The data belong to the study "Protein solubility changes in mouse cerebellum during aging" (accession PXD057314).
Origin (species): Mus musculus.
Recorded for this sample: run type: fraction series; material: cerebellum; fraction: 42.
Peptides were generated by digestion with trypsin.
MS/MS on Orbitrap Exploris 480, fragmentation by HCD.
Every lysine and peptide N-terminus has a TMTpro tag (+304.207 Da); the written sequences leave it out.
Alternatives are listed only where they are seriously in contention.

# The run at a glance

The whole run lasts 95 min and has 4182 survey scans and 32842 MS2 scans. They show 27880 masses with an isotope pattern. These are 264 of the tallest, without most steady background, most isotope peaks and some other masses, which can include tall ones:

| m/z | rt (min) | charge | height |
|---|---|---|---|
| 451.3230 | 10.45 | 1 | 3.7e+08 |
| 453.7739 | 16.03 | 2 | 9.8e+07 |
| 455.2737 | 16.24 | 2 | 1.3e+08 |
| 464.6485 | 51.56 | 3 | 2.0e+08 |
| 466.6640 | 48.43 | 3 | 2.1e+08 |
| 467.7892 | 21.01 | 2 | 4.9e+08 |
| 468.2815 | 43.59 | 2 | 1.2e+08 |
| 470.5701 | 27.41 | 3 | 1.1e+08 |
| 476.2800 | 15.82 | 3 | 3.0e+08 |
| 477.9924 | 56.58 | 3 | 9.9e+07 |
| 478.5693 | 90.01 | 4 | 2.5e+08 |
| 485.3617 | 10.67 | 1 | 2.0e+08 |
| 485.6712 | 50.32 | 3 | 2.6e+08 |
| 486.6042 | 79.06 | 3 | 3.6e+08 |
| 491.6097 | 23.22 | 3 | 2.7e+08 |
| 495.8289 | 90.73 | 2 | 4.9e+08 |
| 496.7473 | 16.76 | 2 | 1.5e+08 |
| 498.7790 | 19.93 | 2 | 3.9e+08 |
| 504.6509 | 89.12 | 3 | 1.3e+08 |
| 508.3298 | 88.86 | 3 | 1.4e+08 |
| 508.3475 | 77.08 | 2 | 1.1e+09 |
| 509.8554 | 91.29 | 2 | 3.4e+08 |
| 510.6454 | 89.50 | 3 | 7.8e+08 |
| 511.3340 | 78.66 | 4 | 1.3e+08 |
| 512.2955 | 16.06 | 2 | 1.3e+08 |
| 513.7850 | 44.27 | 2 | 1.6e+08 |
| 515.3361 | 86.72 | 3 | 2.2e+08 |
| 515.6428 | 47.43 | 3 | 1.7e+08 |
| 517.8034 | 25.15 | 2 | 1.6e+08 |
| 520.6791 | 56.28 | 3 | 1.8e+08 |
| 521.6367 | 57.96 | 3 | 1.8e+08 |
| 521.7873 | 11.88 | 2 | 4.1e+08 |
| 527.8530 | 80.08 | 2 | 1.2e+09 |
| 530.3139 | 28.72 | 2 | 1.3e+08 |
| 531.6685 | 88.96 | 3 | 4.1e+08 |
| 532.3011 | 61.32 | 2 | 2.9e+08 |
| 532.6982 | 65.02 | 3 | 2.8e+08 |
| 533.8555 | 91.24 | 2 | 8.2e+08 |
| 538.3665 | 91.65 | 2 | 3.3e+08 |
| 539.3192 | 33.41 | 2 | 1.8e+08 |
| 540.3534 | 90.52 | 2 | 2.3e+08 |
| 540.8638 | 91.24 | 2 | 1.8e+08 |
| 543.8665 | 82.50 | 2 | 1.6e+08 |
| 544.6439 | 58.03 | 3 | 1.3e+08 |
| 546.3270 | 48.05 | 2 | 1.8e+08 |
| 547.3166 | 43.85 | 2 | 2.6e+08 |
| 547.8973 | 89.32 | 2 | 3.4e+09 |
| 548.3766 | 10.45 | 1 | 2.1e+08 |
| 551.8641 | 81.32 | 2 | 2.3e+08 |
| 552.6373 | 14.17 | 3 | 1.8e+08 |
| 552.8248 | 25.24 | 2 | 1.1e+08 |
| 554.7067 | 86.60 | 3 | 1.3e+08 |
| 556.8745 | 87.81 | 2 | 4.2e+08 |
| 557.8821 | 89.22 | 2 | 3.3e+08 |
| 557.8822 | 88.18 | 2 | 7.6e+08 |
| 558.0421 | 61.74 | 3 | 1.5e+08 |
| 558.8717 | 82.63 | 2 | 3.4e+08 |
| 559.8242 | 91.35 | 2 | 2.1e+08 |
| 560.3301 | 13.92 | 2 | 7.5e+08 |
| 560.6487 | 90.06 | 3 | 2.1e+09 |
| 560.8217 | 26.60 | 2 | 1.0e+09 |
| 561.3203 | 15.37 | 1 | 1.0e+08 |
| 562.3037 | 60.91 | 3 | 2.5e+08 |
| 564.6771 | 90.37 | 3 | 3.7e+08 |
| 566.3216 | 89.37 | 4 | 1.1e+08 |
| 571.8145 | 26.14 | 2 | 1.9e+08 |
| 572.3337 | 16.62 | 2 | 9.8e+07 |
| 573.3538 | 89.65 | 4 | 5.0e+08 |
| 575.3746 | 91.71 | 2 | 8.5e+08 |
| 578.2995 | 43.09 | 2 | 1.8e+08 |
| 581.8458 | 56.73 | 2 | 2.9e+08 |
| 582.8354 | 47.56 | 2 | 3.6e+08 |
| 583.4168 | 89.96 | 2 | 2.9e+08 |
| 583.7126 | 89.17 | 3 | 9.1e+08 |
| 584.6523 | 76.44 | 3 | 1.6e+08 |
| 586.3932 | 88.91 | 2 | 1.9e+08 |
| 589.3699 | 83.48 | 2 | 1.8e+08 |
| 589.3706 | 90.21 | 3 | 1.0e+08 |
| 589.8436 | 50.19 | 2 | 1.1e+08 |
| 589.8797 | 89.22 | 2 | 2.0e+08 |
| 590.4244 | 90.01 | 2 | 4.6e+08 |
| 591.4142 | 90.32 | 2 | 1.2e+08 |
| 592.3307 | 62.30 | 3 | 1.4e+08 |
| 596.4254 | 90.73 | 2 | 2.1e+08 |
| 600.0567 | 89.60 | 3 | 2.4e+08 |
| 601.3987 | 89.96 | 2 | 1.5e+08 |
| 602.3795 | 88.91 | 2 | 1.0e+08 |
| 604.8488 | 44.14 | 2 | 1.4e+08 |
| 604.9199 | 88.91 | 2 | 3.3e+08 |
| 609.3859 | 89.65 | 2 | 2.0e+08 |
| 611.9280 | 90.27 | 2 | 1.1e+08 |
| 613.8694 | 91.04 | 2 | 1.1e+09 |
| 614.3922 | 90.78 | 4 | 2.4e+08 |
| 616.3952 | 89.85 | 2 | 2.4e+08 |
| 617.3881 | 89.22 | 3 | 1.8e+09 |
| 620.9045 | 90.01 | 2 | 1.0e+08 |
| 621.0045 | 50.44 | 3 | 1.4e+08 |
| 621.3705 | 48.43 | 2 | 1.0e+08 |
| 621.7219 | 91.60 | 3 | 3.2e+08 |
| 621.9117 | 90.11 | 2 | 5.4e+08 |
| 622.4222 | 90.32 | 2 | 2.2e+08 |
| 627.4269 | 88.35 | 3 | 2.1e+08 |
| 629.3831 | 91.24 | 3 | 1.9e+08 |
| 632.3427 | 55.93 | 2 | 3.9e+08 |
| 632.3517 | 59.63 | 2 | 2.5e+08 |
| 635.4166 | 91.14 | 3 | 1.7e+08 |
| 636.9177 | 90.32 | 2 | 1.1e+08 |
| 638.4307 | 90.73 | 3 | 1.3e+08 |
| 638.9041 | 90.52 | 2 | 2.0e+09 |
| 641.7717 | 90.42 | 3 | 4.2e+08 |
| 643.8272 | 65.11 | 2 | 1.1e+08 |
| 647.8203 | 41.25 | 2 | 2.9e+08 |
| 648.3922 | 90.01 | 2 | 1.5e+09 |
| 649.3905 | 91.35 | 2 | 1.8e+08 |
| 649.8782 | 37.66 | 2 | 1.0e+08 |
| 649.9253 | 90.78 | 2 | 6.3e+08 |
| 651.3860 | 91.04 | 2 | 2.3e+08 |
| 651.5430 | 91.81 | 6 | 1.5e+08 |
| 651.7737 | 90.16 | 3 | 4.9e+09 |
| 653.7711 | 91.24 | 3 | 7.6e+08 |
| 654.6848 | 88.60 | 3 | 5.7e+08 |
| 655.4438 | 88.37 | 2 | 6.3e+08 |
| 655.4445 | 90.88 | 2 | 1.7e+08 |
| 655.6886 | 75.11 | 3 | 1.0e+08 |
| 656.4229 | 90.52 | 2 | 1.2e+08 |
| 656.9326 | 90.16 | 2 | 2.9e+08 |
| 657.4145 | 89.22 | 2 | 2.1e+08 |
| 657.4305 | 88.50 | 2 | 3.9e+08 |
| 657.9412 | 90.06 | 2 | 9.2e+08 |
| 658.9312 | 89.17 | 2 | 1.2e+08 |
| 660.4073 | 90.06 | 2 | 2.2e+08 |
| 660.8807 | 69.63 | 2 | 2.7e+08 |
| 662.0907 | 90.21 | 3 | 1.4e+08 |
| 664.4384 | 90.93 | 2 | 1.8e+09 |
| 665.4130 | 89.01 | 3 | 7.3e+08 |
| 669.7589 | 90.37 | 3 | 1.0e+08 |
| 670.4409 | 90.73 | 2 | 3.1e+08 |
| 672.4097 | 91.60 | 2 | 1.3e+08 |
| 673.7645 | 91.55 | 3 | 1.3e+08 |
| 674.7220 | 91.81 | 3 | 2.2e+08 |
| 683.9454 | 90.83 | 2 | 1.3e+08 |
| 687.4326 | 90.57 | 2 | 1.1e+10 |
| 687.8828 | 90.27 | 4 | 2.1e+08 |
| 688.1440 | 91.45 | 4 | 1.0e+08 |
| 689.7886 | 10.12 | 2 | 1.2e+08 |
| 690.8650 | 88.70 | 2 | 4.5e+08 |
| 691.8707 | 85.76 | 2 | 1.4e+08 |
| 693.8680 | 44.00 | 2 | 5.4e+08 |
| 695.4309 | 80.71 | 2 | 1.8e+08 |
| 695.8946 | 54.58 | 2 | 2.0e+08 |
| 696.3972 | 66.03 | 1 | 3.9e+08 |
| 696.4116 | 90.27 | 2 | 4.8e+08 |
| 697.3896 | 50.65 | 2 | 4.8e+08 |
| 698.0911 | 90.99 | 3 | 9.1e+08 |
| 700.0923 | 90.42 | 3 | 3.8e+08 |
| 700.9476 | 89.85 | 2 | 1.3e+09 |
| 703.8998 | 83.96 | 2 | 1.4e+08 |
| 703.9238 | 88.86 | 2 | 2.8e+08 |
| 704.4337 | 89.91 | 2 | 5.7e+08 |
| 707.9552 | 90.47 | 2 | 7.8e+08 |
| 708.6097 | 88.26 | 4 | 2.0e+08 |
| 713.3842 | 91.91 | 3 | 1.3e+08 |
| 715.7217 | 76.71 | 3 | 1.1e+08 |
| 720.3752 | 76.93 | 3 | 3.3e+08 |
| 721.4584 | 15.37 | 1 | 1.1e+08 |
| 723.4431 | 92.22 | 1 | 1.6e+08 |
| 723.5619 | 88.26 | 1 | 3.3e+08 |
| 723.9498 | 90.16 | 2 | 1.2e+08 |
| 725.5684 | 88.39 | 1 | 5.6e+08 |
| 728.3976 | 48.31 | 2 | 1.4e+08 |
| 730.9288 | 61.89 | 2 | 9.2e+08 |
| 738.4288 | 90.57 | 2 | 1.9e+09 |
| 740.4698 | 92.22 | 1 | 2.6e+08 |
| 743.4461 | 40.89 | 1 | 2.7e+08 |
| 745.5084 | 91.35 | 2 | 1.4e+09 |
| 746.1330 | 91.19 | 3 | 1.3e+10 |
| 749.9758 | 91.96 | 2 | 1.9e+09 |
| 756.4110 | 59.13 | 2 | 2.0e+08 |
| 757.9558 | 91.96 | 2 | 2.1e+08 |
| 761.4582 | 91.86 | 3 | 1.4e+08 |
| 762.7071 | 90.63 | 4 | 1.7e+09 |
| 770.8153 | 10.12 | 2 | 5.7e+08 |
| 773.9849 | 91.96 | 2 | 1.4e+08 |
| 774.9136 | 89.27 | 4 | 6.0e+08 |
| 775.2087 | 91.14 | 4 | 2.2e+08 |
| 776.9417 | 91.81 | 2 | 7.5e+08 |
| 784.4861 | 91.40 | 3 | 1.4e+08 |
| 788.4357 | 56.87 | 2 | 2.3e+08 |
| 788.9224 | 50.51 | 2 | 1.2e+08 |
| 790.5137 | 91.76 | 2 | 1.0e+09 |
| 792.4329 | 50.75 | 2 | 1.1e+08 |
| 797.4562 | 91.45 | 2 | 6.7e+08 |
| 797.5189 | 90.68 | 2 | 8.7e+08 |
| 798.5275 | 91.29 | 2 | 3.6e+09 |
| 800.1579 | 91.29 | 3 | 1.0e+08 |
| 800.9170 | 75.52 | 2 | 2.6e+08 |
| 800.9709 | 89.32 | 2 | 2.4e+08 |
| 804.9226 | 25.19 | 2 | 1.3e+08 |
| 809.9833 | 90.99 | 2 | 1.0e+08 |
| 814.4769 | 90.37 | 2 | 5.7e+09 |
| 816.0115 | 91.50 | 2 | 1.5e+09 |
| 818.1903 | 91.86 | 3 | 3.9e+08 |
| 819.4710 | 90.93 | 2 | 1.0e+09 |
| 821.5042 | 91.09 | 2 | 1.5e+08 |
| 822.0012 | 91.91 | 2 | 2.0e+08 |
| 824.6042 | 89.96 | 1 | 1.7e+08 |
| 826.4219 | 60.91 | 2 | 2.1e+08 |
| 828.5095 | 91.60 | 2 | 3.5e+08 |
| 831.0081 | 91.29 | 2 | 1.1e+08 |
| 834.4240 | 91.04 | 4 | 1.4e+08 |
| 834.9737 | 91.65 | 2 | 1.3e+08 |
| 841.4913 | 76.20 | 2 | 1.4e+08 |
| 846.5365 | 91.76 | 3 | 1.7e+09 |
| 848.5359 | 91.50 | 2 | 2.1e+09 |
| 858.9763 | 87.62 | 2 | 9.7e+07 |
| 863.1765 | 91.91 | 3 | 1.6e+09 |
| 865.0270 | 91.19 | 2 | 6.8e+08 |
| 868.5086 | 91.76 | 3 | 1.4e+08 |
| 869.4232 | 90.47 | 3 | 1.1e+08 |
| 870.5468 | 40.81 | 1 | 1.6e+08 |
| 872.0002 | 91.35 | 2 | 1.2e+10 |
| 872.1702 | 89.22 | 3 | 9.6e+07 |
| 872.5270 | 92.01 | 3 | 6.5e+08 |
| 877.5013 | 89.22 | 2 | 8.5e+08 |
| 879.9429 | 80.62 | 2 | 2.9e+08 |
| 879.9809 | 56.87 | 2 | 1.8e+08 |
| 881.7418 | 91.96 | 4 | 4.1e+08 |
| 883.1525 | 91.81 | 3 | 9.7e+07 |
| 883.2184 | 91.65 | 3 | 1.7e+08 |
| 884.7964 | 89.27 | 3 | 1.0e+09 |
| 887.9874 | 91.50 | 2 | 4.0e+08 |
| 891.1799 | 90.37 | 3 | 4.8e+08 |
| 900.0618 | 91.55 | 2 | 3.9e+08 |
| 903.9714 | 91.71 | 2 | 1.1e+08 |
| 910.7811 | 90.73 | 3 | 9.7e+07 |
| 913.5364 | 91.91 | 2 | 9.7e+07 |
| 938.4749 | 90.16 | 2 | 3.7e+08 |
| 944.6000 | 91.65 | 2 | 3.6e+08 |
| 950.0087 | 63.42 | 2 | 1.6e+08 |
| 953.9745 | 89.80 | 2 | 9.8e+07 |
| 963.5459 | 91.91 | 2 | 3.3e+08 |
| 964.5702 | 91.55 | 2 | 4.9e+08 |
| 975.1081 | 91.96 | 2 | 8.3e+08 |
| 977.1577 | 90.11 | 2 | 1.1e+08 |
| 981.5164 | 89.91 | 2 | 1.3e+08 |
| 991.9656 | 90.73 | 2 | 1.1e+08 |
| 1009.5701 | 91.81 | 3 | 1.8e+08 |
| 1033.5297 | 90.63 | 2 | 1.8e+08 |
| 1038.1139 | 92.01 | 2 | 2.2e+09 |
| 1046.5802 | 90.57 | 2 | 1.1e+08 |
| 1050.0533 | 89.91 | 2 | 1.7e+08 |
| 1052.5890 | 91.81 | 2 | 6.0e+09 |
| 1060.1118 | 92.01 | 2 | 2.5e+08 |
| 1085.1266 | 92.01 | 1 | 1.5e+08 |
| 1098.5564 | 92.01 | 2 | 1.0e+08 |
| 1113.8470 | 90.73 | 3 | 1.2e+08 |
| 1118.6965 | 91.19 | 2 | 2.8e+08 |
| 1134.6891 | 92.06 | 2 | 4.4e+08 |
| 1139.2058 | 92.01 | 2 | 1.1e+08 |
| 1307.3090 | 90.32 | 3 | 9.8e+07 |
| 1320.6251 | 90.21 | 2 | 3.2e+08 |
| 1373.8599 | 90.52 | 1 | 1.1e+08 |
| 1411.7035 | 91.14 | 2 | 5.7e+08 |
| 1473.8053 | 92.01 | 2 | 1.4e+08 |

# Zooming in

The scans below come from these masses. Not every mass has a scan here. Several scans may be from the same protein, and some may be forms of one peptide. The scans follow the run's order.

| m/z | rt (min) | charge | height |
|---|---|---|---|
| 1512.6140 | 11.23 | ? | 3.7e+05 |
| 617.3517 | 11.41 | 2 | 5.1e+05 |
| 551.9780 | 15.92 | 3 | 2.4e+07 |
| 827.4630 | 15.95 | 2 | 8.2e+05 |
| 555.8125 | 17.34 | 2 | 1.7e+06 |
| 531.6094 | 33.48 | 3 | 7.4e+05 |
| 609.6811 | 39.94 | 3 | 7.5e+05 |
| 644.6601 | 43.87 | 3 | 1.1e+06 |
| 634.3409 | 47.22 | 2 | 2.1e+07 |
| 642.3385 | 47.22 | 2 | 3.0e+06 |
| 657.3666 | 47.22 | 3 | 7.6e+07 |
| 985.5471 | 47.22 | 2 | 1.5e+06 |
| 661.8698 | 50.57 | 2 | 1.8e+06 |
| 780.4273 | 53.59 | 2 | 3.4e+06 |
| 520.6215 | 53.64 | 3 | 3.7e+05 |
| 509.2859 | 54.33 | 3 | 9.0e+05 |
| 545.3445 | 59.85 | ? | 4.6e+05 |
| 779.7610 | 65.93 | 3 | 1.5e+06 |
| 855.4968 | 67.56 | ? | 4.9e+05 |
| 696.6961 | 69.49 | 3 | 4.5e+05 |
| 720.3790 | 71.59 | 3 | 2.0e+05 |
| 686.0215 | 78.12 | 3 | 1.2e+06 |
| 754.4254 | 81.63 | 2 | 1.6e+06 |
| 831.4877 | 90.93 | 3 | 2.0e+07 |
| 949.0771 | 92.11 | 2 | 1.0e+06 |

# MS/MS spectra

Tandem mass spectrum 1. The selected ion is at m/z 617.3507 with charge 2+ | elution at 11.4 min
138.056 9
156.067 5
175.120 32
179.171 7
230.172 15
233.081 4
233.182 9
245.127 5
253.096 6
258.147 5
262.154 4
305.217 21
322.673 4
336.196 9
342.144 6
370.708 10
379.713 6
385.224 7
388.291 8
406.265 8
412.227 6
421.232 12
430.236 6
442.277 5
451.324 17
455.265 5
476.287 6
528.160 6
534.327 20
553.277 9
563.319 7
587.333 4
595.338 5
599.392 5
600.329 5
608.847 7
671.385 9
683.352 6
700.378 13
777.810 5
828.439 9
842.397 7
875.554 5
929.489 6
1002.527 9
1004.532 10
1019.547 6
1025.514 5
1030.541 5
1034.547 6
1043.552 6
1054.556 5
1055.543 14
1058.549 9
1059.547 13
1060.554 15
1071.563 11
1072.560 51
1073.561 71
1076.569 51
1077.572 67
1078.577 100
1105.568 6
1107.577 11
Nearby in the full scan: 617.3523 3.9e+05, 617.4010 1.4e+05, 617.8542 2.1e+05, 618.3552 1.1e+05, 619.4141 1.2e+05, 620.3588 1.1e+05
Shortlist:
  TQHSTLSR, probability 0.99
Source protein: Syntaxin-1B (Stx1b, P61264) (or a close relative)
Identified fragments:
- 175.120: y1 +R
- 262.154: y2 +S
- 476.287: y4 +TL
- 563.319: y5 +S
- 700.378: y6 +H
- 828.439: y7 +Q
- 406.265: b1 +T
- 534.327: b2 +Q
- 671.385: b3 +H
- 379.713: b4 2+ +S
- 430.236: b5 2+ +T
- 245.127: y2-NH3
- 683.352: y6-NH3
- 370.708: b4-H2O 2+
- 421.232: b5-H2O 2+
- 305.217: cleaved tag

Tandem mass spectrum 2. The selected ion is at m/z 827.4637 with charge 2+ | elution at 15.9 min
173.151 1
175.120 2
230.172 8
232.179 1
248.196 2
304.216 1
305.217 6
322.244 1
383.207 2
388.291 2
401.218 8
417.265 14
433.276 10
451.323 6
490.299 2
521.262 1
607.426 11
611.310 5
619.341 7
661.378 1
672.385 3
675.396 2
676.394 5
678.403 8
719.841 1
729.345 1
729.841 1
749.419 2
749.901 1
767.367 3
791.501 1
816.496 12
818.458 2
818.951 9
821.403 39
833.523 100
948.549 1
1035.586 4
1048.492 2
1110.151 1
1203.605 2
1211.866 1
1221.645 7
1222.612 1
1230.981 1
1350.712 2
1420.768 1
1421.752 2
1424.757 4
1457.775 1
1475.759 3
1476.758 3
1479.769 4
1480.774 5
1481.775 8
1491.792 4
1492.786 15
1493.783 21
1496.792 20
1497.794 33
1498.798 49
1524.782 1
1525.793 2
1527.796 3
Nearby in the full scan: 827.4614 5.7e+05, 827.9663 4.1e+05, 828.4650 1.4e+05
Shortlist:
  QGESDPERK, probability 0.99
Source protein: Cullin-3 (Cul3, Q9JLV5)
Identified fragments:
- 451.323: y1 +K
- 607.426: y2 +R
- 833.523: y4 +PE
- 417.265: y4 2+
- 948.549: y5 +D
- 1035.586: y6 +S
- 1221.645: y8 +GE
- 433.276: b1 +Q
- 490.299: b2 +G
- 619.341: b3 +E
- 821.403: b5 +SD
- 1203.605: b8 +PER
- 816.496: y4-NH3
- 818.458: precursor-H2O 2+
- 818.951: precursor-NH3 2+
- 383.207: int PER
- 305.217: cleaved tag

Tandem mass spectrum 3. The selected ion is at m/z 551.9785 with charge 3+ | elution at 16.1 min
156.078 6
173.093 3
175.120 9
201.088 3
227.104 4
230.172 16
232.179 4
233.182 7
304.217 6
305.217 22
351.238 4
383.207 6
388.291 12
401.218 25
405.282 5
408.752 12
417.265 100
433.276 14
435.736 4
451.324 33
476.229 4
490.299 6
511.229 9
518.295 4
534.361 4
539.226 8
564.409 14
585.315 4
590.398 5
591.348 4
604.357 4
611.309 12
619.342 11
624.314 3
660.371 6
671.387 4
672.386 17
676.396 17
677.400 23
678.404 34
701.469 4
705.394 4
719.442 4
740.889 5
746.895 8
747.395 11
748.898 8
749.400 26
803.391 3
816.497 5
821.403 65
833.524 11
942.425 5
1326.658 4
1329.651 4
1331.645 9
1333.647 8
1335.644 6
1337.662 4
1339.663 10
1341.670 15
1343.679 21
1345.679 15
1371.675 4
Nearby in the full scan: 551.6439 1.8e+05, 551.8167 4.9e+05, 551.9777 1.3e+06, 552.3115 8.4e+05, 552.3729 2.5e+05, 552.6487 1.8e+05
Same neutral mass as scan 2, at another charge and at about the same time. Shared peaks include that scan's b1, b2, b3, b5, y1, y4 and y4 2+.
Shortlist:
  QGESDPERK, probability 0.99
Source protein: Cullin-3 (Cul3, Q9JLV5)
Identified fragments:
- 451.324: y1 +K
- 304.217: y2 2+ +R
- 833.524: y4 +PE
- 417.265: y4 2+
- 518.295: y6 2+ +SD
- 433.276: b1 +Q
- 490.299: b2 +G
- 619.342: b3 +E
- 821.403: b5 +SD
- 590.398: y2-NH3
- 719.442: y3-NH3
- 816.497: y4-NH3
- 408.752: y4-NH3 2+
- 803.391: b5-H2O
- 405.282: a1
- 591.348: a3
- 383.207: int PER
- 305.217: cleaved tag

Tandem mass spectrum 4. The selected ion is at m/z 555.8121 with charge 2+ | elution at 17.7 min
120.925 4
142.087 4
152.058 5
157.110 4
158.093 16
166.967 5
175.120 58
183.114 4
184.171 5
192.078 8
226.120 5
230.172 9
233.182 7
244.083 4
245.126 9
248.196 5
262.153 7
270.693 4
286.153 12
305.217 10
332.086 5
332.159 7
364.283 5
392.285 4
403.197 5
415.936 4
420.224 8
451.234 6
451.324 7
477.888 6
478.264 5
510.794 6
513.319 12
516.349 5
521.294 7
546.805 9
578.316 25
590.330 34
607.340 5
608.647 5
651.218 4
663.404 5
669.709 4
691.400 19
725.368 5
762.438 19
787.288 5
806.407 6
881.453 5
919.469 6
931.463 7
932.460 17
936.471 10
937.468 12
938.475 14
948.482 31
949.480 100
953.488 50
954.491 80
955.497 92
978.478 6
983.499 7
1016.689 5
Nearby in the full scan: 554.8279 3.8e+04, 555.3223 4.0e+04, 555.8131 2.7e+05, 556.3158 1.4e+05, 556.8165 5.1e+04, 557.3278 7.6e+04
Shortlist:
  SEGLASSR, probability 0.99
Source protein: Armadillo repeat-containing X-linked protein 1 (Armcx1, Q9CX83)
Identified fragments:
- 175.120: y1 +R
- 262.153: y2 +S
- 420.224: y4 +AS
- 590.330: y6 +GL
- 521.294: b2 +SE
- 578.316: b3 +G
- 691.400: b4 +L
- 762.438: b5 +A
- 157.110: y1-H2O
- 158.093: y1-NH3
- 245.126: y2-NH3
- 332.159: y3-NH3
- 403.197: y4-NH3
- 663.404: a4
- 546.805: precursor-H2O 2+
- 305.217: cleaved tag

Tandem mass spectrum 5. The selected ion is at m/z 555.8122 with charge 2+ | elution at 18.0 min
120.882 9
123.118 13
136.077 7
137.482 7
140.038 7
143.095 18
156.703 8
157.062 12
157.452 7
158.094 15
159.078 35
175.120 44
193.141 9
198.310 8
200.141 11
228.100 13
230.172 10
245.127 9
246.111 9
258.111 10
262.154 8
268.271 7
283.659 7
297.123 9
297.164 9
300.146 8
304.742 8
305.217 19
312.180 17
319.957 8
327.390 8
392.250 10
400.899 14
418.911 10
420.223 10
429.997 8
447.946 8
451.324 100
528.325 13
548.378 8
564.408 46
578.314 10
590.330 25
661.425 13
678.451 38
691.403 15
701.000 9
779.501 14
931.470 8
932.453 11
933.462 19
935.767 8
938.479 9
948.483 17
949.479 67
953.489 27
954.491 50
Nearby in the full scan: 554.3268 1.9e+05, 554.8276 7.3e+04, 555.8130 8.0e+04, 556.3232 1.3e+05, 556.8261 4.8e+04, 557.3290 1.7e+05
Same precursor as scan 4 and at about the same time. Shared peaks include that scan's b3, b4, y1, y2, y4 and y6.
Shortlist:
  SEGLASSR, probability 0.98
Source protein: Armadillo repeat-containing X-linked protein 1 (Armcx1, Q9CX83)
Identified fragments:
- 175.120: y1 +R
- 262.154: y2 +S
- 420.223: y4 +AS
- 590.330: y6 +GL
- 392.250: b1 +S
- 578.314: b3 +EG
- 691.403: b4 +L
- 158.094: y1-NH3
- 245.127: y2-NH3
- 305.217: cleaved tag

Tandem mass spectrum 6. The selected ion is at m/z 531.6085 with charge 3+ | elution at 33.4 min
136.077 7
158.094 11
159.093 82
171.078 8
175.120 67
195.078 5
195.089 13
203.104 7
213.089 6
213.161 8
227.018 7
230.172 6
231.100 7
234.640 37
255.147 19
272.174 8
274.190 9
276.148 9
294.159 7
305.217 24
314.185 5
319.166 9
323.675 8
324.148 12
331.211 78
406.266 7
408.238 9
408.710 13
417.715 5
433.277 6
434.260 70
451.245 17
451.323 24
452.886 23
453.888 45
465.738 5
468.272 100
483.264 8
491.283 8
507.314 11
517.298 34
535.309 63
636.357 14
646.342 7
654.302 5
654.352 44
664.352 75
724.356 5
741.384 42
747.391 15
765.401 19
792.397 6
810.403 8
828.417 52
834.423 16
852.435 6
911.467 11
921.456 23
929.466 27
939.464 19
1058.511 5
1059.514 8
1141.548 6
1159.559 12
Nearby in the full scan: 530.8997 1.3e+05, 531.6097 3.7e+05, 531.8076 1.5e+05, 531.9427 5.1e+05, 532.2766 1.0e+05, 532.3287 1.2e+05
Shortlist:
  ETETSSWHGVR, probability 0.99
Source protein: Beta-arrestin-1 (Arrb1, E0CY53)
Identified fragments:
- 175.120: y1 +R
- 274.190: y2 +V
- 331.211: y3 +G
- 468.272: y4 +H
- 234.640: y4 2+
- 654.352: y5 +W
- 741.384: y6 +S
- 828.417: y7 +S
- 929.466: y8 +T
- 1058.511: y9 +E
- 1159.559: y10 +T
- 434.260: b1 +E
- 535.309: b2 +T
- 664.352: b3 +E
- 765.401: b4 +T
- 852.435: b5 +S
- 939.464: b6 +S
- 158.094: y1-NH3
- 314.185: y3-NH3
- 451.245: y4-NH3
- 319.166: y5-NH3 2+
- 724.356: y6-NH3
- 810.403: y7-H2O
- 1141.548: y10-H2O
- 517.298: b2-H2O
- 646.342: b3-H2O
- 747.391: b4-H2O
- 834.423: b5-H2O
- 921.456: b6-H2O
- 406.266: a1
- 507.314: a2
- 636.357: a3
- 911.467: a6
- 195.089: int HG
- 203.104: int TE-CO
- 213.089: int TE-H2O
- 231.100: int TE
- 294.159: int HGV
- 324.148: int WH
- 159.093: immonium W
- 305.217: cleaved tag

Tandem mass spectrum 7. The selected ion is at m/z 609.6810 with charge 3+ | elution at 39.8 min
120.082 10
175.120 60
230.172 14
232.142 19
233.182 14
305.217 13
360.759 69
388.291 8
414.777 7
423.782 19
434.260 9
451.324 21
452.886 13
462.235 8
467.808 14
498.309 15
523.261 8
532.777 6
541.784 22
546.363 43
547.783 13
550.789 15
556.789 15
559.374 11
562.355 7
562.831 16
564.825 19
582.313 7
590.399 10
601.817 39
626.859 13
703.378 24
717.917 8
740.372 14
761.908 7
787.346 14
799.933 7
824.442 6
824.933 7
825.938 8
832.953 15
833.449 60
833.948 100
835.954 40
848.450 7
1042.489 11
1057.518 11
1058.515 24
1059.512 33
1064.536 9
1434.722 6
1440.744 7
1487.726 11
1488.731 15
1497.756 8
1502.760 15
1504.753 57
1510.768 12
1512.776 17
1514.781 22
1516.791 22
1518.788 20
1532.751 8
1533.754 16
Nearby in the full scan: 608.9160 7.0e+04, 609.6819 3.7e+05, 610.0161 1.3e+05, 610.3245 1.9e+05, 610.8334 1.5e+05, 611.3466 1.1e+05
Shortlist:
  EEKEQLSAER, probability 0.90
Source protein: Structural maintenance of chromosomes protein 3 (Smc3, Q9CW03)
Identified fragments:
- 175.120: y1 +R
- 462.235: y4 +SAE
- 703.378: y6 +QL
- 434.260: b1 +E
- 498.309: b3 2+ +EK
- 562.831: b4 2+ +E
- 626.859: b5 2+ +Q
- 717.917: b7-H2O 2+
- 305.217: cleaved tag

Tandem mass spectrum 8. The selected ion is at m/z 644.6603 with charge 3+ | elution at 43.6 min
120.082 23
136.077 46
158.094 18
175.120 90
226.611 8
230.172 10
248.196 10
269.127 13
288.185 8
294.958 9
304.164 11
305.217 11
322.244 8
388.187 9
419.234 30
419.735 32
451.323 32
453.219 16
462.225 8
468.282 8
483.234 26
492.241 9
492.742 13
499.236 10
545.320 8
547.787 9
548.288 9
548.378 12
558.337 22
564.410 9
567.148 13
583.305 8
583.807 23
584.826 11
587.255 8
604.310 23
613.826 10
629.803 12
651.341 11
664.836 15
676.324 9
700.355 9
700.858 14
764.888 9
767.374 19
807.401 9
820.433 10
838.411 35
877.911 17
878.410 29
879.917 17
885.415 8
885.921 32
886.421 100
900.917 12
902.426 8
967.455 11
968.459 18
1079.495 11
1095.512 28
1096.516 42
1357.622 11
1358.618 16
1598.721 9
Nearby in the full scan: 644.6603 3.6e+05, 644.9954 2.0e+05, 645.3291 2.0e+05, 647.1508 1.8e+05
Shortlist:
  GGRFDQEAYAQTER, probability 0.99
Source protein: RIKEN cDNA 2900026A02 gene (2900026A02Rik, A0A1B0GR85)
Identified fragments:
- 175.120: y1 +R
- 304.164: y2 +E
- 604.310: y5 +AQT
- 767.374: y6 +Y
- 838.411: y7 +A
- 967.455: y8 +E
- 1095.512: y9 +Q
- 1357.622: y11 +FD
- 288.185: b3 2+ +GGR
- 419.234: b5 2+ +FD
- 547.787: b7 2+ +QE
- 583.305: b8 2+ +A
- 664.836: b9 2+ +Y
- 700.355: b10 2+ +A
- 158.094: y1-NH3
- 388.187: y3-NH3
- 558.337: b3-NH3
- 820.433: b5-NH3
- 120.082: immonium F
- 136.077: immonium Y
- 305.217: cleaved tag
- 419.735: b5 2+ isotope
- 548.288: b7 2+ isotope
- 700.858: b10 2+ isotope
- 1358.618: y11 isotope

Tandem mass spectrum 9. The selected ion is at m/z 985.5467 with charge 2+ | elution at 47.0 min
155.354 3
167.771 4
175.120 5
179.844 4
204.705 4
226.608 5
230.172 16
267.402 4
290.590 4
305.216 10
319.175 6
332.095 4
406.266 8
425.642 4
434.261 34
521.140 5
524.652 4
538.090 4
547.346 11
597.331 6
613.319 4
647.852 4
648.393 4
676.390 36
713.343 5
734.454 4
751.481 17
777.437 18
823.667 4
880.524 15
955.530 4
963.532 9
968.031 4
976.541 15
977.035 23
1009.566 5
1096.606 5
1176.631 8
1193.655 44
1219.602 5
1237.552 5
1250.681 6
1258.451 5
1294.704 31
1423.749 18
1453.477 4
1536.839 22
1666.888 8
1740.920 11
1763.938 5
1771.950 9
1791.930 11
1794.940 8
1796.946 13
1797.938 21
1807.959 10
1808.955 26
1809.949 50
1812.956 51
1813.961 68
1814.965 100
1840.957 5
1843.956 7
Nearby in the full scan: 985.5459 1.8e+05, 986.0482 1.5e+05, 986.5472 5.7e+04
Shortlist:
  ELETPSEEKSGR, probability 0.99
Source protein: Brevican core protein (Bcan, Q61361)
Identified fragments:
- 175.120: y1 +R
- 319.175: y3 +SG
- 751.481: y4 +K
- 880.524: y5 +E
- 1009.566: y6 +E
- 1096.606: y7 +S
- 1193.655: y8 +P
- 597.331: y8 2+
- 1294.704: y9 +T
- 647.852: y9 2+
- 1423.749: y10 +E
- 1536.839: y11 +L
- 434.261: b1 +E
- 547.346: b2 +L
- 676.390: b3 +E
- 777.437: b4 +T
- 1219.602: b8
- 734.454: y4-NH3
- 1176.631: y8-NH3
- 406.266: a1
- 648.393: a3
- 976.541: precursor-H2O 2+
- 977.035: precursor-NH3 2+
- 305.216: cleaved tag

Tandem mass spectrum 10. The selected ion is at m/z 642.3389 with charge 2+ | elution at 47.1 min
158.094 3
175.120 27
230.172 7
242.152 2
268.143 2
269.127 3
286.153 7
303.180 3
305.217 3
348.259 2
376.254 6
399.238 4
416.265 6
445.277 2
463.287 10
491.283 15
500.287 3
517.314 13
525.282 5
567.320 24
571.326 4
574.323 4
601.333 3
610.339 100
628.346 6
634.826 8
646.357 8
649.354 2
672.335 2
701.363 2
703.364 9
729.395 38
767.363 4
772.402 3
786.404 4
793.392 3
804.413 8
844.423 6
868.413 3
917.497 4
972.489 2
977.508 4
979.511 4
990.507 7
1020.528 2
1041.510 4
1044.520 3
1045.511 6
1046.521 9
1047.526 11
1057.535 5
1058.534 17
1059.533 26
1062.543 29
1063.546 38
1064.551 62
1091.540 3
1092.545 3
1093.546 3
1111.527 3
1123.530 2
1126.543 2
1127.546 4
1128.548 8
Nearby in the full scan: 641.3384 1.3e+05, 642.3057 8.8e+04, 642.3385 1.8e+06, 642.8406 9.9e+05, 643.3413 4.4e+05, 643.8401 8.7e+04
Shortlist:
  ADM[Oxidation]ETLQR, probability 0.99
Source protein: Threonine--tRNA ligase 1, cytoplasmic (Tars1, Q9D0R2)
Identified fragments:
- 175.120: y1 +R
- 303.180: y2 +Q
- 416.265: y3 +L
- 517.314: y4 +T
- 646.357: y5 +E
- 793.392: y6 +M[Oxidation]
- 376.254: b1 +A
- 491.283: b2 +D
- 767.363: b4 +M[Oxidation]E
- 868.413: b5 +T
- 158.094: y1-NH3
- 286.153: y2-NH3
- 399.238: y3-NH3
- 500.287: y4-NH3
- 628.346: y5-H2O
- 729.395: y6-CH4SO
- 844.423: y7-CH4SO
- 574.323: b3-CH4SO
- 703.364: b4-CH4SO
- 804.413: b5-CH4SO
- 917.497: b6-CH4SO
- 1091.540: b7-H2O
- 348.259: a1
- 463.287: a2
- 610.339: precursor-CH4SO 2+
- 305.217: cleaved tag
- 1092.545: b7-H2O isotope
- 1093.546: b7-H2O 2nd isotope

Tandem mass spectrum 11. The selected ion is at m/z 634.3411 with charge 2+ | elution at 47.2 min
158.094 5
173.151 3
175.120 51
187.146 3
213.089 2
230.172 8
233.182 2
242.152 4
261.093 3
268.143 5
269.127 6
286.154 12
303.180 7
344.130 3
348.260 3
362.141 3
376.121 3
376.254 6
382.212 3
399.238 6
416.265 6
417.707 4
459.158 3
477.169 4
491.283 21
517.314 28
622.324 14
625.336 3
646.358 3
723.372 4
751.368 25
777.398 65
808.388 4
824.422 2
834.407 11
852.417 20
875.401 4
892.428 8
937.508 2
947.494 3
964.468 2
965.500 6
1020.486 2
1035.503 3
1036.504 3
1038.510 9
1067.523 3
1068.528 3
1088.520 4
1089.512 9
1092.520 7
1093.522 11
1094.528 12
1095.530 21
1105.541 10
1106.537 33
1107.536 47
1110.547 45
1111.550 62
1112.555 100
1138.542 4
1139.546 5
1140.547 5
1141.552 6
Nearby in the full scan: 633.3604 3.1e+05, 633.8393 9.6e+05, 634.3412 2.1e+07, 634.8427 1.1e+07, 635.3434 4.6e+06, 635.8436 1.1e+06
Relative to scan 10, the neutral mass is about 16.00 Da lighter. Shared peaks include scan 10's b1, b2, y1, y2, y3, y4 and y5. Moved by the same mass: scan 10's b4 to 751.368, b5 to 852.417, y6 to 777.398.
Shortlist:
  ADMETLQR, probability 0.99
Source protein: Threonine--tRNA ligase 1, cytoplasmic (Tars1, Q9D0R2)
Identified fragments:
- 175.120: y1 +R
- 303.180: y2 +Q
- 416.265: y3 +L
- 517.314: y4 +T
- 646.358: y5 +E
- 777.398: y6 +M
- 892.428: y7 +D
- 376.254: b1 +A
- 491.283: b2 +D
- 622.324: b3 +M
- 751.368: b4 +E
- 852.417: b5 +T
- 965.500: b6 +L
- 158.094: y1-NH3
- 286.154: y2-NH3
- 399.238: y3-NH3
- 875.401: y7-NH3
- 834.407: b5-H2O
- 947.494: b6-H2O
- 348.260: a1
- 723.372: a4
- 824.422: a5
- 937.508: a6
- 625.336: precursor-H2O 2+
- 344.130: int MET-H2O
- 362.141: int MET
- 376.121: int DME
- 477.169: int DMET

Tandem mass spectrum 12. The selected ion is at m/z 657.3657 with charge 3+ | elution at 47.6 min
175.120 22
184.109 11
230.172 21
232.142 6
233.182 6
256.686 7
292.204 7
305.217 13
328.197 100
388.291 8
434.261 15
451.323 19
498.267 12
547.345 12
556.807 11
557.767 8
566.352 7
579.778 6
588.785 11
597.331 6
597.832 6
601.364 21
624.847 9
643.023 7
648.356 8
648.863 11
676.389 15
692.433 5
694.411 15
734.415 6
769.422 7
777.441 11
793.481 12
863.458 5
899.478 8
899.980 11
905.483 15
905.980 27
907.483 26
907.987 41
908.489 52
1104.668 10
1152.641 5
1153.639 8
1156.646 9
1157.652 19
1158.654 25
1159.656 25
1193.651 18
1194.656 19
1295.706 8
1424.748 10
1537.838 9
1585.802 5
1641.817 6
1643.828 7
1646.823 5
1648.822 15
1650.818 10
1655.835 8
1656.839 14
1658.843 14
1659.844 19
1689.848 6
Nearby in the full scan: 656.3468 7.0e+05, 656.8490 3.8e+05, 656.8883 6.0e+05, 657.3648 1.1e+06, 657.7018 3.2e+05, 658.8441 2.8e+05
The same neutral mass as scan 9, at another charge. The peaks in common include scan 9's b1, b2, b3, b4, y1, y8 and y8 2+.
Shortlist:
  ELETPSEEKSGR, probability 0.90
Source protein: Brevican core protein (Bcan, Q61361)
Identified fragments:
- 175.120: y1 +R
- 232.142: y2 +G
- 1193.651: y8
- 597.331: y8 2+
- 434.261: b1 +E
- 547.345: b2 +L
- 676.389: b3 +E
- 777.441: b4 +T
- 305.217: cleaved tag
- 597.832: y8 2+ isotope
- 1194.656: y8 isotope

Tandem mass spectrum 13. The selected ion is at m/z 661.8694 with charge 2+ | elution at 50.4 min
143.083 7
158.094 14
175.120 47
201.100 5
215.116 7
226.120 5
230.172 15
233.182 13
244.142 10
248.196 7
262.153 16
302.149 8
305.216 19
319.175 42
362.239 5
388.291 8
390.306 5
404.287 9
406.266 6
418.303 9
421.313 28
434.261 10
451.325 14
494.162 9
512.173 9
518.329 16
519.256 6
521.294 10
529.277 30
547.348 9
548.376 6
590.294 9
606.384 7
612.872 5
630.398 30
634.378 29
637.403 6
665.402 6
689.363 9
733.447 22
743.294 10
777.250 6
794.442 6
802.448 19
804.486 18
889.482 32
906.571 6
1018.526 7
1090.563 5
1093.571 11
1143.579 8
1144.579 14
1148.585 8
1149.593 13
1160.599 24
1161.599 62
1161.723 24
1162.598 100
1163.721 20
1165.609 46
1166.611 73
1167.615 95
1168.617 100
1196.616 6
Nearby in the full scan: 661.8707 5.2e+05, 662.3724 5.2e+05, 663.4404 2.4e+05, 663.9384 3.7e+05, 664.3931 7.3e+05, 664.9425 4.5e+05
Shortlist:
  ESLVAAESGR, probability 0.99
Source protein: GATOR2 complex protein WDR24 (Wdr24, Q8CFJ9)
Identified fragments:
- 175.120: y1 +R
- 319.175: y3 +SG
- 519.256: y5 +AE
- 590.294: y6 +A
- 689.363: y7 +V
- 802.448: y8 +L
- 889.482: y9 +S
- 434.261: b1 +E
- 521.294: b2 +S
- 634.378: b3 +L
- 733.447: b4 +V
- 804.486: b5 +A
- 158.094: y1-NH3
- 215.116: y2-NH3
- 302.149: y3-NH3
- 406.266: a1
- 606.384: a3
- 305.216: cleaved tag

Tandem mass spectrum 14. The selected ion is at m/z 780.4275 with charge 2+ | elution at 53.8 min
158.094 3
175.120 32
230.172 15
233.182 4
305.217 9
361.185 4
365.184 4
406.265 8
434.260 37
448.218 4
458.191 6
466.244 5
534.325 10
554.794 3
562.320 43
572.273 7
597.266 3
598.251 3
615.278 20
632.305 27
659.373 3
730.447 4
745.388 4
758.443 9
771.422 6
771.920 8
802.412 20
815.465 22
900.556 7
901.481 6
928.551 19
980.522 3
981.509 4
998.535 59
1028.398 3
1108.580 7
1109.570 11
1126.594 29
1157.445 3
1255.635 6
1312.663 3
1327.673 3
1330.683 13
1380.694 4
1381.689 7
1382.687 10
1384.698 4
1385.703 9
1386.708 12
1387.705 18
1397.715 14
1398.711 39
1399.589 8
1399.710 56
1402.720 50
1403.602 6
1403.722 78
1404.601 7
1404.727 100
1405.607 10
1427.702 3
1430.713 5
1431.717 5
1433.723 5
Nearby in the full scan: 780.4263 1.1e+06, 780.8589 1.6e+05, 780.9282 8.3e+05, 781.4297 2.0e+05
Shortlist:
  EQPVGLPSSGER, probability 0.99
Source protein: RNA polymerase II subunit A C-terminal domain phosphatase (Ctdp1, Q7TSG2)
Identified fragments:
- 175.120: y1 +R
- 361.185: y3 +GE
- 448.218: y4 +S
- 632.305: y6 +PS
- 745.388: y7 +L
- 802.412: y8 +G
- 901.481: y9 +V
- 998.535: y10 +P
- 1126.594: y11 +Q
- 434.260: b1 +E
- 562.320: b2 +Q
- 659.373: b3 +P
- 758.443: b4 +V
- 815.465: b5 +G
- 928.551: b6 +L
- 158.094: y1-NH3
- 615.278: y6-NH3
- 980.522: y10-H2O
- 981.509: y10-NH3
- 1108.580: y11-H2O
- 1109.570: y11-NH3
- 554.794: y11-H2O 2+
- 406.265: a1
- 534.325: a2
- 730.447: a4
- 900.556: a6
- 771.422: precursor-H2O 2+
- 771.920: precursor-NH3 2+
- 458.191: int PSSGE
- 305.217: cleaved tag

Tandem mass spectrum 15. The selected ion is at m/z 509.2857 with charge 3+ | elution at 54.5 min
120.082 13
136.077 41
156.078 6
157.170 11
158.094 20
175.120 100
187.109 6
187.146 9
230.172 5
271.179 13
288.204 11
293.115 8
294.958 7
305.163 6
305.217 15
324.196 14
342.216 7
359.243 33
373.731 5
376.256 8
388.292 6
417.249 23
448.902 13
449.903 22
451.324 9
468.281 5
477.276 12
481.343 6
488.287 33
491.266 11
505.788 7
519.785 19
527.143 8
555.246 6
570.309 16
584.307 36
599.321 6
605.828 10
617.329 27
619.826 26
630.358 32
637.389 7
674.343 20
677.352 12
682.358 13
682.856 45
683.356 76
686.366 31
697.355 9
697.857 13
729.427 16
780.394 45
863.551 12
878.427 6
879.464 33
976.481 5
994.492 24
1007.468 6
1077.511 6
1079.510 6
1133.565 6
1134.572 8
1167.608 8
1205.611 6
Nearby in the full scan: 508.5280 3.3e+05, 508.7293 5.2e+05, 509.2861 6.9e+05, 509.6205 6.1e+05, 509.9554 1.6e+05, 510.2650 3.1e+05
Shortlist:
  ARDVYEEAIR, probability 0.99
Source protein: Pre-mRNA-splicing factor SYF1 (Xab2, Q9DCD2)
Identified fragments:
- 175.120: y1 +R
- 288.204: y2 +I
- 359.243: y3 +A
- 488.287: y4 +E
- 617.329: y5 +E
- 780.394: y6 +Y
- 879.464: y7 +V
- 994.492: y8 +D
- 376.256: b1 +A
- 324.196: b3 2+ +RD
- 373.731: b4 2+ +V
- 519.785: b6 2+ +YE
- 1167.608: b7 +E
- 584.307: b7 2+
- 619.826: b8 2+ +A
- 158.094: y1-NH3
- 271.179: y2-NH3
- 342.216: y3-NH3
- 599.321: y5-H2O
- 976.481: y8-H2O
- 1133.565: y9-NH3
- 630.358: b3-NH3
- 729.427: b4-NH3
- 293.115: int YE
- 136.077: immonium Y
- 305.217: cleaved tag
- 1134.572: y9-NH3 isotope

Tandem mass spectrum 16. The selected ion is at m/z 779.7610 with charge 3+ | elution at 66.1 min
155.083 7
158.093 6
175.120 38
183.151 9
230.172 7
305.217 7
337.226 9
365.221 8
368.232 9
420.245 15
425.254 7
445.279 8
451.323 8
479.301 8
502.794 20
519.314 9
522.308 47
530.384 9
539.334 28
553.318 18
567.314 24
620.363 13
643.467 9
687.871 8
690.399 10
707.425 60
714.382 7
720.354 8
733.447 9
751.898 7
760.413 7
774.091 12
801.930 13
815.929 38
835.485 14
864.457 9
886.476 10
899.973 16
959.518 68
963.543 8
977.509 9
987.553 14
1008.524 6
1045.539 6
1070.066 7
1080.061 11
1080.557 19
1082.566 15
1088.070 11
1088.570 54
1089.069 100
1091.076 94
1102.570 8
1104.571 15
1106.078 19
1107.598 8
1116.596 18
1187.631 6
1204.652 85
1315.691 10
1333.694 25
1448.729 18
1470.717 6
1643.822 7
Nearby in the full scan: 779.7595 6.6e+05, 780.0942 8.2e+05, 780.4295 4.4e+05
Shortlist:
  DVTLRDEPGSQQPAPGPIR, probability 0.99
Source protein: Methenyltetrahydrofolate synthase domain-containing protein (Mthfsd, Q3URQ7)
Identified fragments:
- 175.120: y1 +R
- 539.334: y5
- 707.425: y7 +PA
- 835.485: y8 +Q
- 963.543: y9 +Q
- 1107.598: y11 +GS
- 1204.652: y12 +P
- 1333.694: y13 +E
- 1448.729: y14 +D
- 959.518: y18 2+
- 420.245: b1 +D
- 519.314: b2 +V
- 620.363: b3 +T
- 733.447: b4 +L
- 445.279: b5 2+ +R
- 502.794: b6 2+ +D
- 567.314: b7 2+ +E
- 687.871: b10 2+ +PGS
- 751.898: b11 2+ +Q
- 815.929: b12 2+ +Q
- 864.457: b13 2+ +P
- 899.973: b14 2+ +A
- 158.093: y1-NH3
- 368.232: y3-NH3
- 425.254: y4-NH3
- 522.308: y5-NH3
- 690.399: y7-NH3
- 1187.631: y12-NH3
- 1315.691: y13-H2O
- 987.553: b6-NH3
- 1116.596: b7-NH3
- 774.091: precursor-NH3 3+
- 155.083: int PG
- 365.221: int PGPI
- 305.217: cleaved tag

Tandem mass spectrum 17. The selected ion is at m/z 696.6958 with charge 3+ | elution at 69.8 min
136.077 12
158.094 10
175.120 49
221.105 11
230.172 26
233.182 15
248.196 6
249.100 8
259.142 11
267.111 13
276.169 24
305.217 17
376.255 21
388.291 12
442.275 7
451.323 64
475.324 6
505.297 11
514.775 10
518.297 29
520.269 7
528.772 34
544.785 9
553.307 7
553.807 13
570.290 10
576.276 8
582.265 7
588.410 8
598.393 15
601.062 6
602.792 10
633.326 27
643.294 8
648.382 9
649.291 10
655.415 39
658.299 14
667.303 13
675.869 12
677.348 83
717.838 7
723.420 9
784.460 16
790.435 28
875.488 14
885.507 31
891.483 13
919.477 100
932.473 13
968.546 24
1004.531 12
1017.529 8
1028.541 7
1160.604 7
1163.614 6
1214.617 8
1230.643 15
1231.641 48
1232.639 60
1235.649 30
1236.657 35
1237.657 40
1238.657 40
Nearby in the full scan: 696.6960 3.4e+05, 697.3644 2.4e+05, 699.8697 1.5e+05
Shortlist:
  AEGDIEHM[Oxidation]TEGFK, probability 0.99
Source protein: Ataxin-10 (Atxn10, P28658)
Identified fragments:
- 451.323: y1 +K
- 598.393: y2 +F
- 655.415: y3 +G
- 784.460: y4 +E
- 885.507: y5 +T
- 376.255: b1 +A
- 505.297: b2 +E
- 677.348: b4 +GD
- 790.435: b5 +I
- 919.477: b6 +E
- 528.772: b7 2+ +H
- 968.546: y6-CH4SO
- 891.483: a6
- 305.217: cleaved tag
Likely interfering peptide: AVLGDDEITR/2 at m/z 696.89, with y1 175.120, y2 276.169, b2 475.324, y4 518.297, b3 588.410, y5 633.326, b6 875.488, b7 1004.531, y9 1017.529

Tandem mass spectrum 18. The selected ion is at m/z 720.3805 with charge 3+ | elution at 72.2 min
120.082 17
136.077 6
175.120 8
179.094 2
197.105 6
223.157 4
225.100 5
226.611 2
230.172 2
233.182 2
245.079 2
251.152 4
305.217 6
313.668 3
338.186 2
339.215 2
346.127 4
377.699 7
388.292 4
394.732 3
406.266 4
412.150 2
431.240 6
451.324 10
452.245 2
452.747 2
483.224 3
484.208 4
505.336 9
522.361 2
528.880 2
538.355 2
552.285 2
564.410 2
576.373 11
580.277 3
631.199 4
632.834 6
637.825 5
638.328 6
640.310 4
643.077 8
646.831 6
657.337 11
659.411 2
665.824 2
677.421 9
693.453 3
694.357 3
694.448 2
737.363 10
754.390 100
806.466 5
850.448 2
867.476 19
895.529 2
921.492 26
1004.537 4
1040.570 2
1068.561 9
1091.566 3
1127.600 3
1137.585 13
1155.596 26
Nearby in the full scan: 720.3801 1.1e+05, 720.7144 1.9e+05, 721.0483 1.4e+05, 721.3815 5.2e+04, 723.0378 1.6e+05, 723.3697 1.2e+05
Shortlist:
  TVATEDFSHLPPEQQR, probability 0.99
Source protein: Cdc42-interacting protein 4 (Trip10, Q8CJ53)
Identified fragments:
- 175.120: y1 +R
- 431.240: y3 +QQ
- 657.337: y5 +PE
- 754.390: y6 +P
- 377.699: y6 2+
- 867.476: y7 +L
- 1004.537: y8 +H
- 1091.566: y9 +S
- 406.266: b1 +T
- 505.336: b2 +V
- 576.373: b3 +A
- 677.421: b4 +T
- 806.466: b5 +E
- 921.492: b6 +D
- 1068.561: b7 +F
- 1155.596: b8 +S
- 646.831: b9 2+ +H
- 640.310: y5-NH3
- 737.363: y6-NH3
- 850.448: y7-NH3
- 659.411: b4-H2O
- 1137.585: b8-H2O
- 637.825: b9-H2O 2+
- 1040.570: a7
- 1127.600: a8
- 197.105: int SH-CO
- 223.157: int HL-CO
- 225.100: int SH
- 245.079: int ED
- 251.152: int HL
- 338.186: int SHL
- 346.127: int TED
- 483.224: int PEQQ
- 580.277: int PPEQQ
- 120.082: immonium F
- 305.217: cleaved tag
- 638.328: b9-H2O 2+ isotope

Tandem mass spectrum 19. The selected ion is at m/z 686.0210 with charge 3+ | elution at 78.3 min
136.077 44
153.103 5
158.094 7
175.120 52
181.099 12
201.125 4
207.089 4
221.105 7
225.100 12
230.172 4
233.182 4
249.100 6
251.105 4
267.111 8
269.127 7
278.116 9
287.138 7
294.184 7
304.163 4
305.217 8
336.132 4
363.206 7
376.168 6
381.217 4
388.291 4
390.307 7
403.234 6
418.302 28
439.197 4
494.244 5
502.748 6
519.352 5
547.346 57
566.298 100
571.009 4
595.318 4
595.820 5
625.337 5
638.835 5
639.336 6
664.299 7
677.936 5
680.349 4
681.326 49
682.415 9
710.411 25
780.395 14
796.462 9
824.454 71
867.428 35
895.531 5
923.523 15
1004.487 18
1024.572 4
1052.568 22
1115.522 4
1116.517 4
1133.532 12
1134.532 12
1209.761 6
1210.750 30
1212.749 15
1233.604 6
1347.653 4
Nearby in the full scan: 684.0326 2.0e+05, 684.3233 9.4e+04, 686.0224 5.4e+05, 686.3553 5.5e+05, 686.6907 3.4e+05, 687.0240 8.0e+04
Shortlist:
  IEYNVEHSVDYVER, probability 0.99
Source protein: Syntaxin-1B (Stx1b, P61264)
Identified fragments:
- 175.120: y1 +R
- 304.163: y2 +E
- 403.234: y3 +V
- 566.298: y4 +Y
- 681.326: y5 +D
- 780.395: y6 +V
- 867.428: y7 +S
- 1004.487: y8 +H
- 502.748: y8 2+
- 1133.532: y9 +E
- 418.302: b1 +I
- 547.346: b2 +E
- 710.411: b3 +Y
- 824.454: b4 +N
- 923.523: b5 +V
- 1052.568: b6 +E
- 595.318: b7 2+ +H
- 638.835: b8 2+ +S
- 158.094: y1-NH3
- 287.138: y2-NH3
- 664.299: y5-NH3
- 1115.522: y9-H2O
- 390.307: a1
- 519.352: a2
- 682.415: a3
- 796.462: a4
- 895.531: a5
- 1024.572: a6
- 680.349: precursor-NH3 3+
- 207.089: int HS-H2O
- 225.100: int HS
- 249.100: int EH-H2O
- 267.111: int EH
- 278.116: int YN
- 439.197: int HSVD
- 136.077: immonium Y
- 305.217: cleaved tag
- 595.820: b7 2+ isotope
- 639.336: b8 2+ isotope
- 1116.517: y9-H2O isotope
- 1134.532: y9 isotope

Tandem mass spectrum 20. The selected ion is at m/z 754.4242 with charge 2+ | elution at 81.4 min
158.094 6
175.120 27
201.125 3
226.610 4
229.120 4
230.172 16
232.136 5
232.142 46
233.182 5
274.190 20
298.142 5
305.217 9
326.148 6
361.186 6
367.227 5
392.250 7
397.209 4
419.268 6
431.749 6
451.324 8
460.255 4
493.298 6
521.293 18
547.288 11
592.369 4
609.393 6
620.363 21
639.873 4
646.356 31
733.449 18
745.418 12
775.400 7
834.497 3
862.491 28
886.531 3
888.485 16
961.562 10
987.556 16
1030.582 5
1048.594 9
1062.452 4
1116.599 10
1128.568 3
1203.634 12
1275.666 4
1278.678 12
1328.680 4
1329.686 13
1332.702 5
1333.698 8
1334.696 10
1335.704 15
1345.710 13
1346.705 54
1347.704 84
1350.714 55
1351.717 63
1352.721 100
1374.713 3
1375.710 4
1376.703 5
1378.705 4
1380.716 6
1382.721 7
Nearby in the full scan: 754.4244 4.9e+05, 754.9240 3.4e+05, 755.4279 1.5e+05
Shortlist:
  SEVLEVSVEGR, probability 0.99
Source protein: Autophagy-related protein 101 (Atg101, Q9D8Z6)
Identified fragments:
- 175.120: y1 +R
- 232.142: y2 +G
- 361.186: y3 +E
- 460.255: y4 +V
- 547.288: y5 +S
- 646.356: y6 +V
- 775.400: y7 +E
- 888.485: y8 +L
- 987.556: y9 +V
- 1116.599: y10 +E
- 392.250: b1 +S
- 521.293: b2 +E
- 620.363: b3 +V
- 733.449: b4 +L
- 862.491: b5 +E
- 961.562: b6 +V
- 1048.594: b7 +S
- 158.094: y1-NH3
- 1030.582: b7-H2O
- 493.298: a2
- 592.369: a3
- 834.497: a5
- 745.418: precursor-H2O 2+
- 305.217: cleaved tag

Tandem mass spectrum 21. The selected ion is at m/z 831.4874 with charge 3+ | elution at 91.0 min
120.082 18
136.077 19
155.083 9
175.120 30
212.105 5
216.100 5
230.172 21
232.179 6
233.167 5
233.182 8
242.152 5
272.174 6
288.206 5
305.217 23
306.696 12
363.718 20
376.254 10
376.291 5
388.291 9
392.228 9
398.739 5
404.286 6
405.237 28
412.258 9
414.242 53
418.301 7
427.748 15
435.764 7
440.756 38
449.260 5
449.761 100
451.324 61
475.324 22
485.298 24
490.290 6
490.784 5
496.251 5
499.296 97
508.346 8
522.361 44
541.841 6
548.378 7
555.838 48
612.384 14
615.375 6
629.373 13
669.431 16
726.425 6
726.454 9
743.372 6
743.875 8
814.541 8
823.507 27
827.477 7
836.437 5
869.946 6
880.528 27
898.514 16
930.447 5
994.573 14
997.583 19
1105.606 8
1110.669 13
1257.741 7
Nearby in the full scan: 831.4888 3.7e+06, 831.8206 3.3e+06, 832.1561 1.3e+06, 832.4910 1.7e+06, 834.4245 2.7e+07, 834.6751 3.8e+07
Shortlist:
  AVHNTAVLFLQNGPGFAK, probability 0.99
Source protein: mRNA (2'-O-methyladenosine-N(6)-)-methyltransferase (Pcif1, P59114)
Identified fragments:
- 451.324: y1 +K
- 522.361: y2 +A
- 669.431: y3 +F
- 726.454: y4 +G
- 823.507: y5 +P
- 412.258: y5 2+
- 880.528: y6 +G
- 994.573: y7 +N
- 376.254: b1 +A
- 475.324: b2 +V
- 612.384: b3 +H
- 306.696: b3 2+
- 726.425: b4 +N
- 363.718: b4 2+
- 827.477: b5 +T
- 414.242: b5 2+
- 898.514: b6 +A
- 449.761: b6 2+
- 997.583: b7 +V
- 499.296: b7 2+
- 1110.669: b8 +L
- 555.838: b8 2+
- 1257.741: b9 +F
- 629.373: b9 2+
- 1105.606: y8-NH3
- 405.237: b5-H2O 2+
- 440.756: b6-H2O 2+
- 490.290: b7-H2O 2+
- 490.784: b7-NH3 2+
- 155.083: int GP
- 212.105: int GPG
- 216.100: int NT
- 242.152: int LQ
- 120.082: immonium F
- 305.217: cleaved tag

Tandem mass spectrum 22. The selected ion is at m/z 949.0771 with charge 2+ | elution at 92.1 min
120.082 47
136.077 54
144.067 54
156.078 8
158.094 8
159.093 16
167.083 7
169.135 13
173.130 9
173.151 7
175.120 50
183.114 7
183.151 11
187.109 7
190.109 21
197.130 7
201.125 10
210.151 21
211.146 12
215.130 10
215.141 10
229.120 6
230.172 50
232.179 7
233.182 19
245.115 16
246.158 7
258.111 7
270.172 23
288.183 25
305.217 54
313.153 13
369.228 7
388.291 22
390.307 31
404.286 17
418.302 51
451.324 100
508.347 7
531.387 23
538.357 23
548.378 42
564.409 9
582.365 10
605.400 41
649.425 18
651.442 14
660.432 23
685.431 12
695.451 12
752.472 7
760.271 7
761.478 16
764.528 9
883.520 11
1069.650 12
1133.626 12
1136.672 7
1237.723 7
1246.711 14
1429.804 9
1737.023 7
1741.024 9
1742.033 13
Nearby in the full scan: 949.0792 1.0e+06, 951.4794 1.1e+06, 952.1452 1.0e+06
Shortlist:
  ILETWGELLSK, probability 0.99
Source protein: Rab GTPase-activating protein 1 (Rabgap1, A2AWA9)
Identified fragments:
- 451.324: y1 +K
- 538.357: y2 +S
- 651.442: y3 +L
- 764.528: y4 +L
- 1136.672: y7 +WGE
- 1237.723: y8 +T
- 418.302: b1 +I
- 531.387: b2 +L
- 660.432: b3 +E
- 761.478: b4 +T
- 1133.626: b7 +WGE
- 1246.711: b8 +L
- 390.307: a1
- 159.093: immonium W
- 305.217: cleaved tag

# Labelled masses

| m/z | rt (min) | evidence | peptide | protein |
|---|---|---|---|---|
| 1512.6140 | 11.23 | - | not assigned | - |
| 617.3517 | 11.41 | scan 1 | TQHSTLSR | Stx1b (or a close relative) |
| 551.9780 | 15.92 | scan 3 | QGESDPERK | Cul3 |
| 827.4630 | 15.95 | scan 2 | QGESDPERK | Cul3 |
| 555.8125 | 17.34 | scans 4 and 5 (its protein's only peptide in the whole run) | SEGLASSR | Armcx1 (rests on one peptide) |
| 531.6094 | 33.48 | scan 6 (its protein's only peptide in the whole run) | ETETSSWHGVR | Arrb1 (rests on one peptide) |
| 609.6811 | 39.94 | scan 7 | EEKEQLSAER | Smc3 |
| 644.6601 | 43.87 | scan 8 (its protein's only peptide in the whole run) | GGRFDQEAYAQTER | RIKEN cDNA 2900026A02 gene (A0A1B0GR85) (rests on one peptide) |
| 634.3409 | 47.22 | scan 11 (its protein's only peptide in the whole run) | ADMETLQR | Tars1 (rests on one peptide) |
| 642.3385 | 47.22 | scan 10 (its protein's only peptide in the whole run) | ADM[Oxidation]ETLQR | Tars1 (rests on one peptide) |
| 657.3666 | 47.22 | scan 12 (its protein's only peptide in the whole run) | ELETPSEEKSGR | Bcan (rests on one peptide) |
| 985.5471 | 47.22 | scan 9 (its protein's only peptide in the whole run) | ELETPSEEKSGR | Bcan (rests on one peptide) |
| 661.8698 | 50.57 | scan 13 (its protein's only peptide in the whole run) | ESLVAAESGR | Wdr24 (rests on one peptide) |
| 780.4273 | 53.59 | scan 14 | EQPVGLPSSGER | Ctdp1 |
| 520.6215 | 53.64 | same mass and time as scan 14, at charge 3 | EQPVGLPSSGER | Ctdp1 |
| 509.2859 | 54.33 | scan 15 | ARDVYEEAIR | Xab2 |
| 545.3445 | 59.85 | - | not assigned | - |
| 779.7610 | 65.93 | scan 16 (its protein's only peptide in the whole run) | DVTLRDEPGSQQPAPGPIR | Mthfsd (rests on one peptide) |
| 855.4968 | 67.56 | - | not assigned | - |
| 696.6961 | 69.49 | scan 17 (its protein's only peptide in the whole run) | AEGDIEHM[Oxidation]TEGFK | Atxn10 (rests on one peptide) |
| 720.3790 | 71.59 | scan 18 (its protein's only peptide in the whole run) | TVATEDFSHLPPEQQR | Trip10 (rests on one peptide) |
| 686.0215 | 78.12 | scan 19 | IEYNVEHSVDYVER | Stx1b |
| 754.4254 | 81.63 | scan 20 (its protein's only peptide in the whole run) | SEVLEVSVEGR | Atg101 (rests on one peptide) |
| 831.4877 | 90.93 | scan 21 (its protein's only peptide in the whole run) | AVHNTAVLFLQNGPGFAK | Pcif1 (rests on one peptide) |
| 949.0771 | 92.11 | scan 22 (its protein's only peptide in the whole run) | ILETWGELLSK | Rabgap1 (rests on one peptide) |

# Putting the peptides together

- Scans 1 and 19: 2 peptides of Syntaxin-1B (Stx1b, P61264). These scans cover residues 117-124 and 232-245 of its 288 residues. 1 of the peptides could also come from a close relative.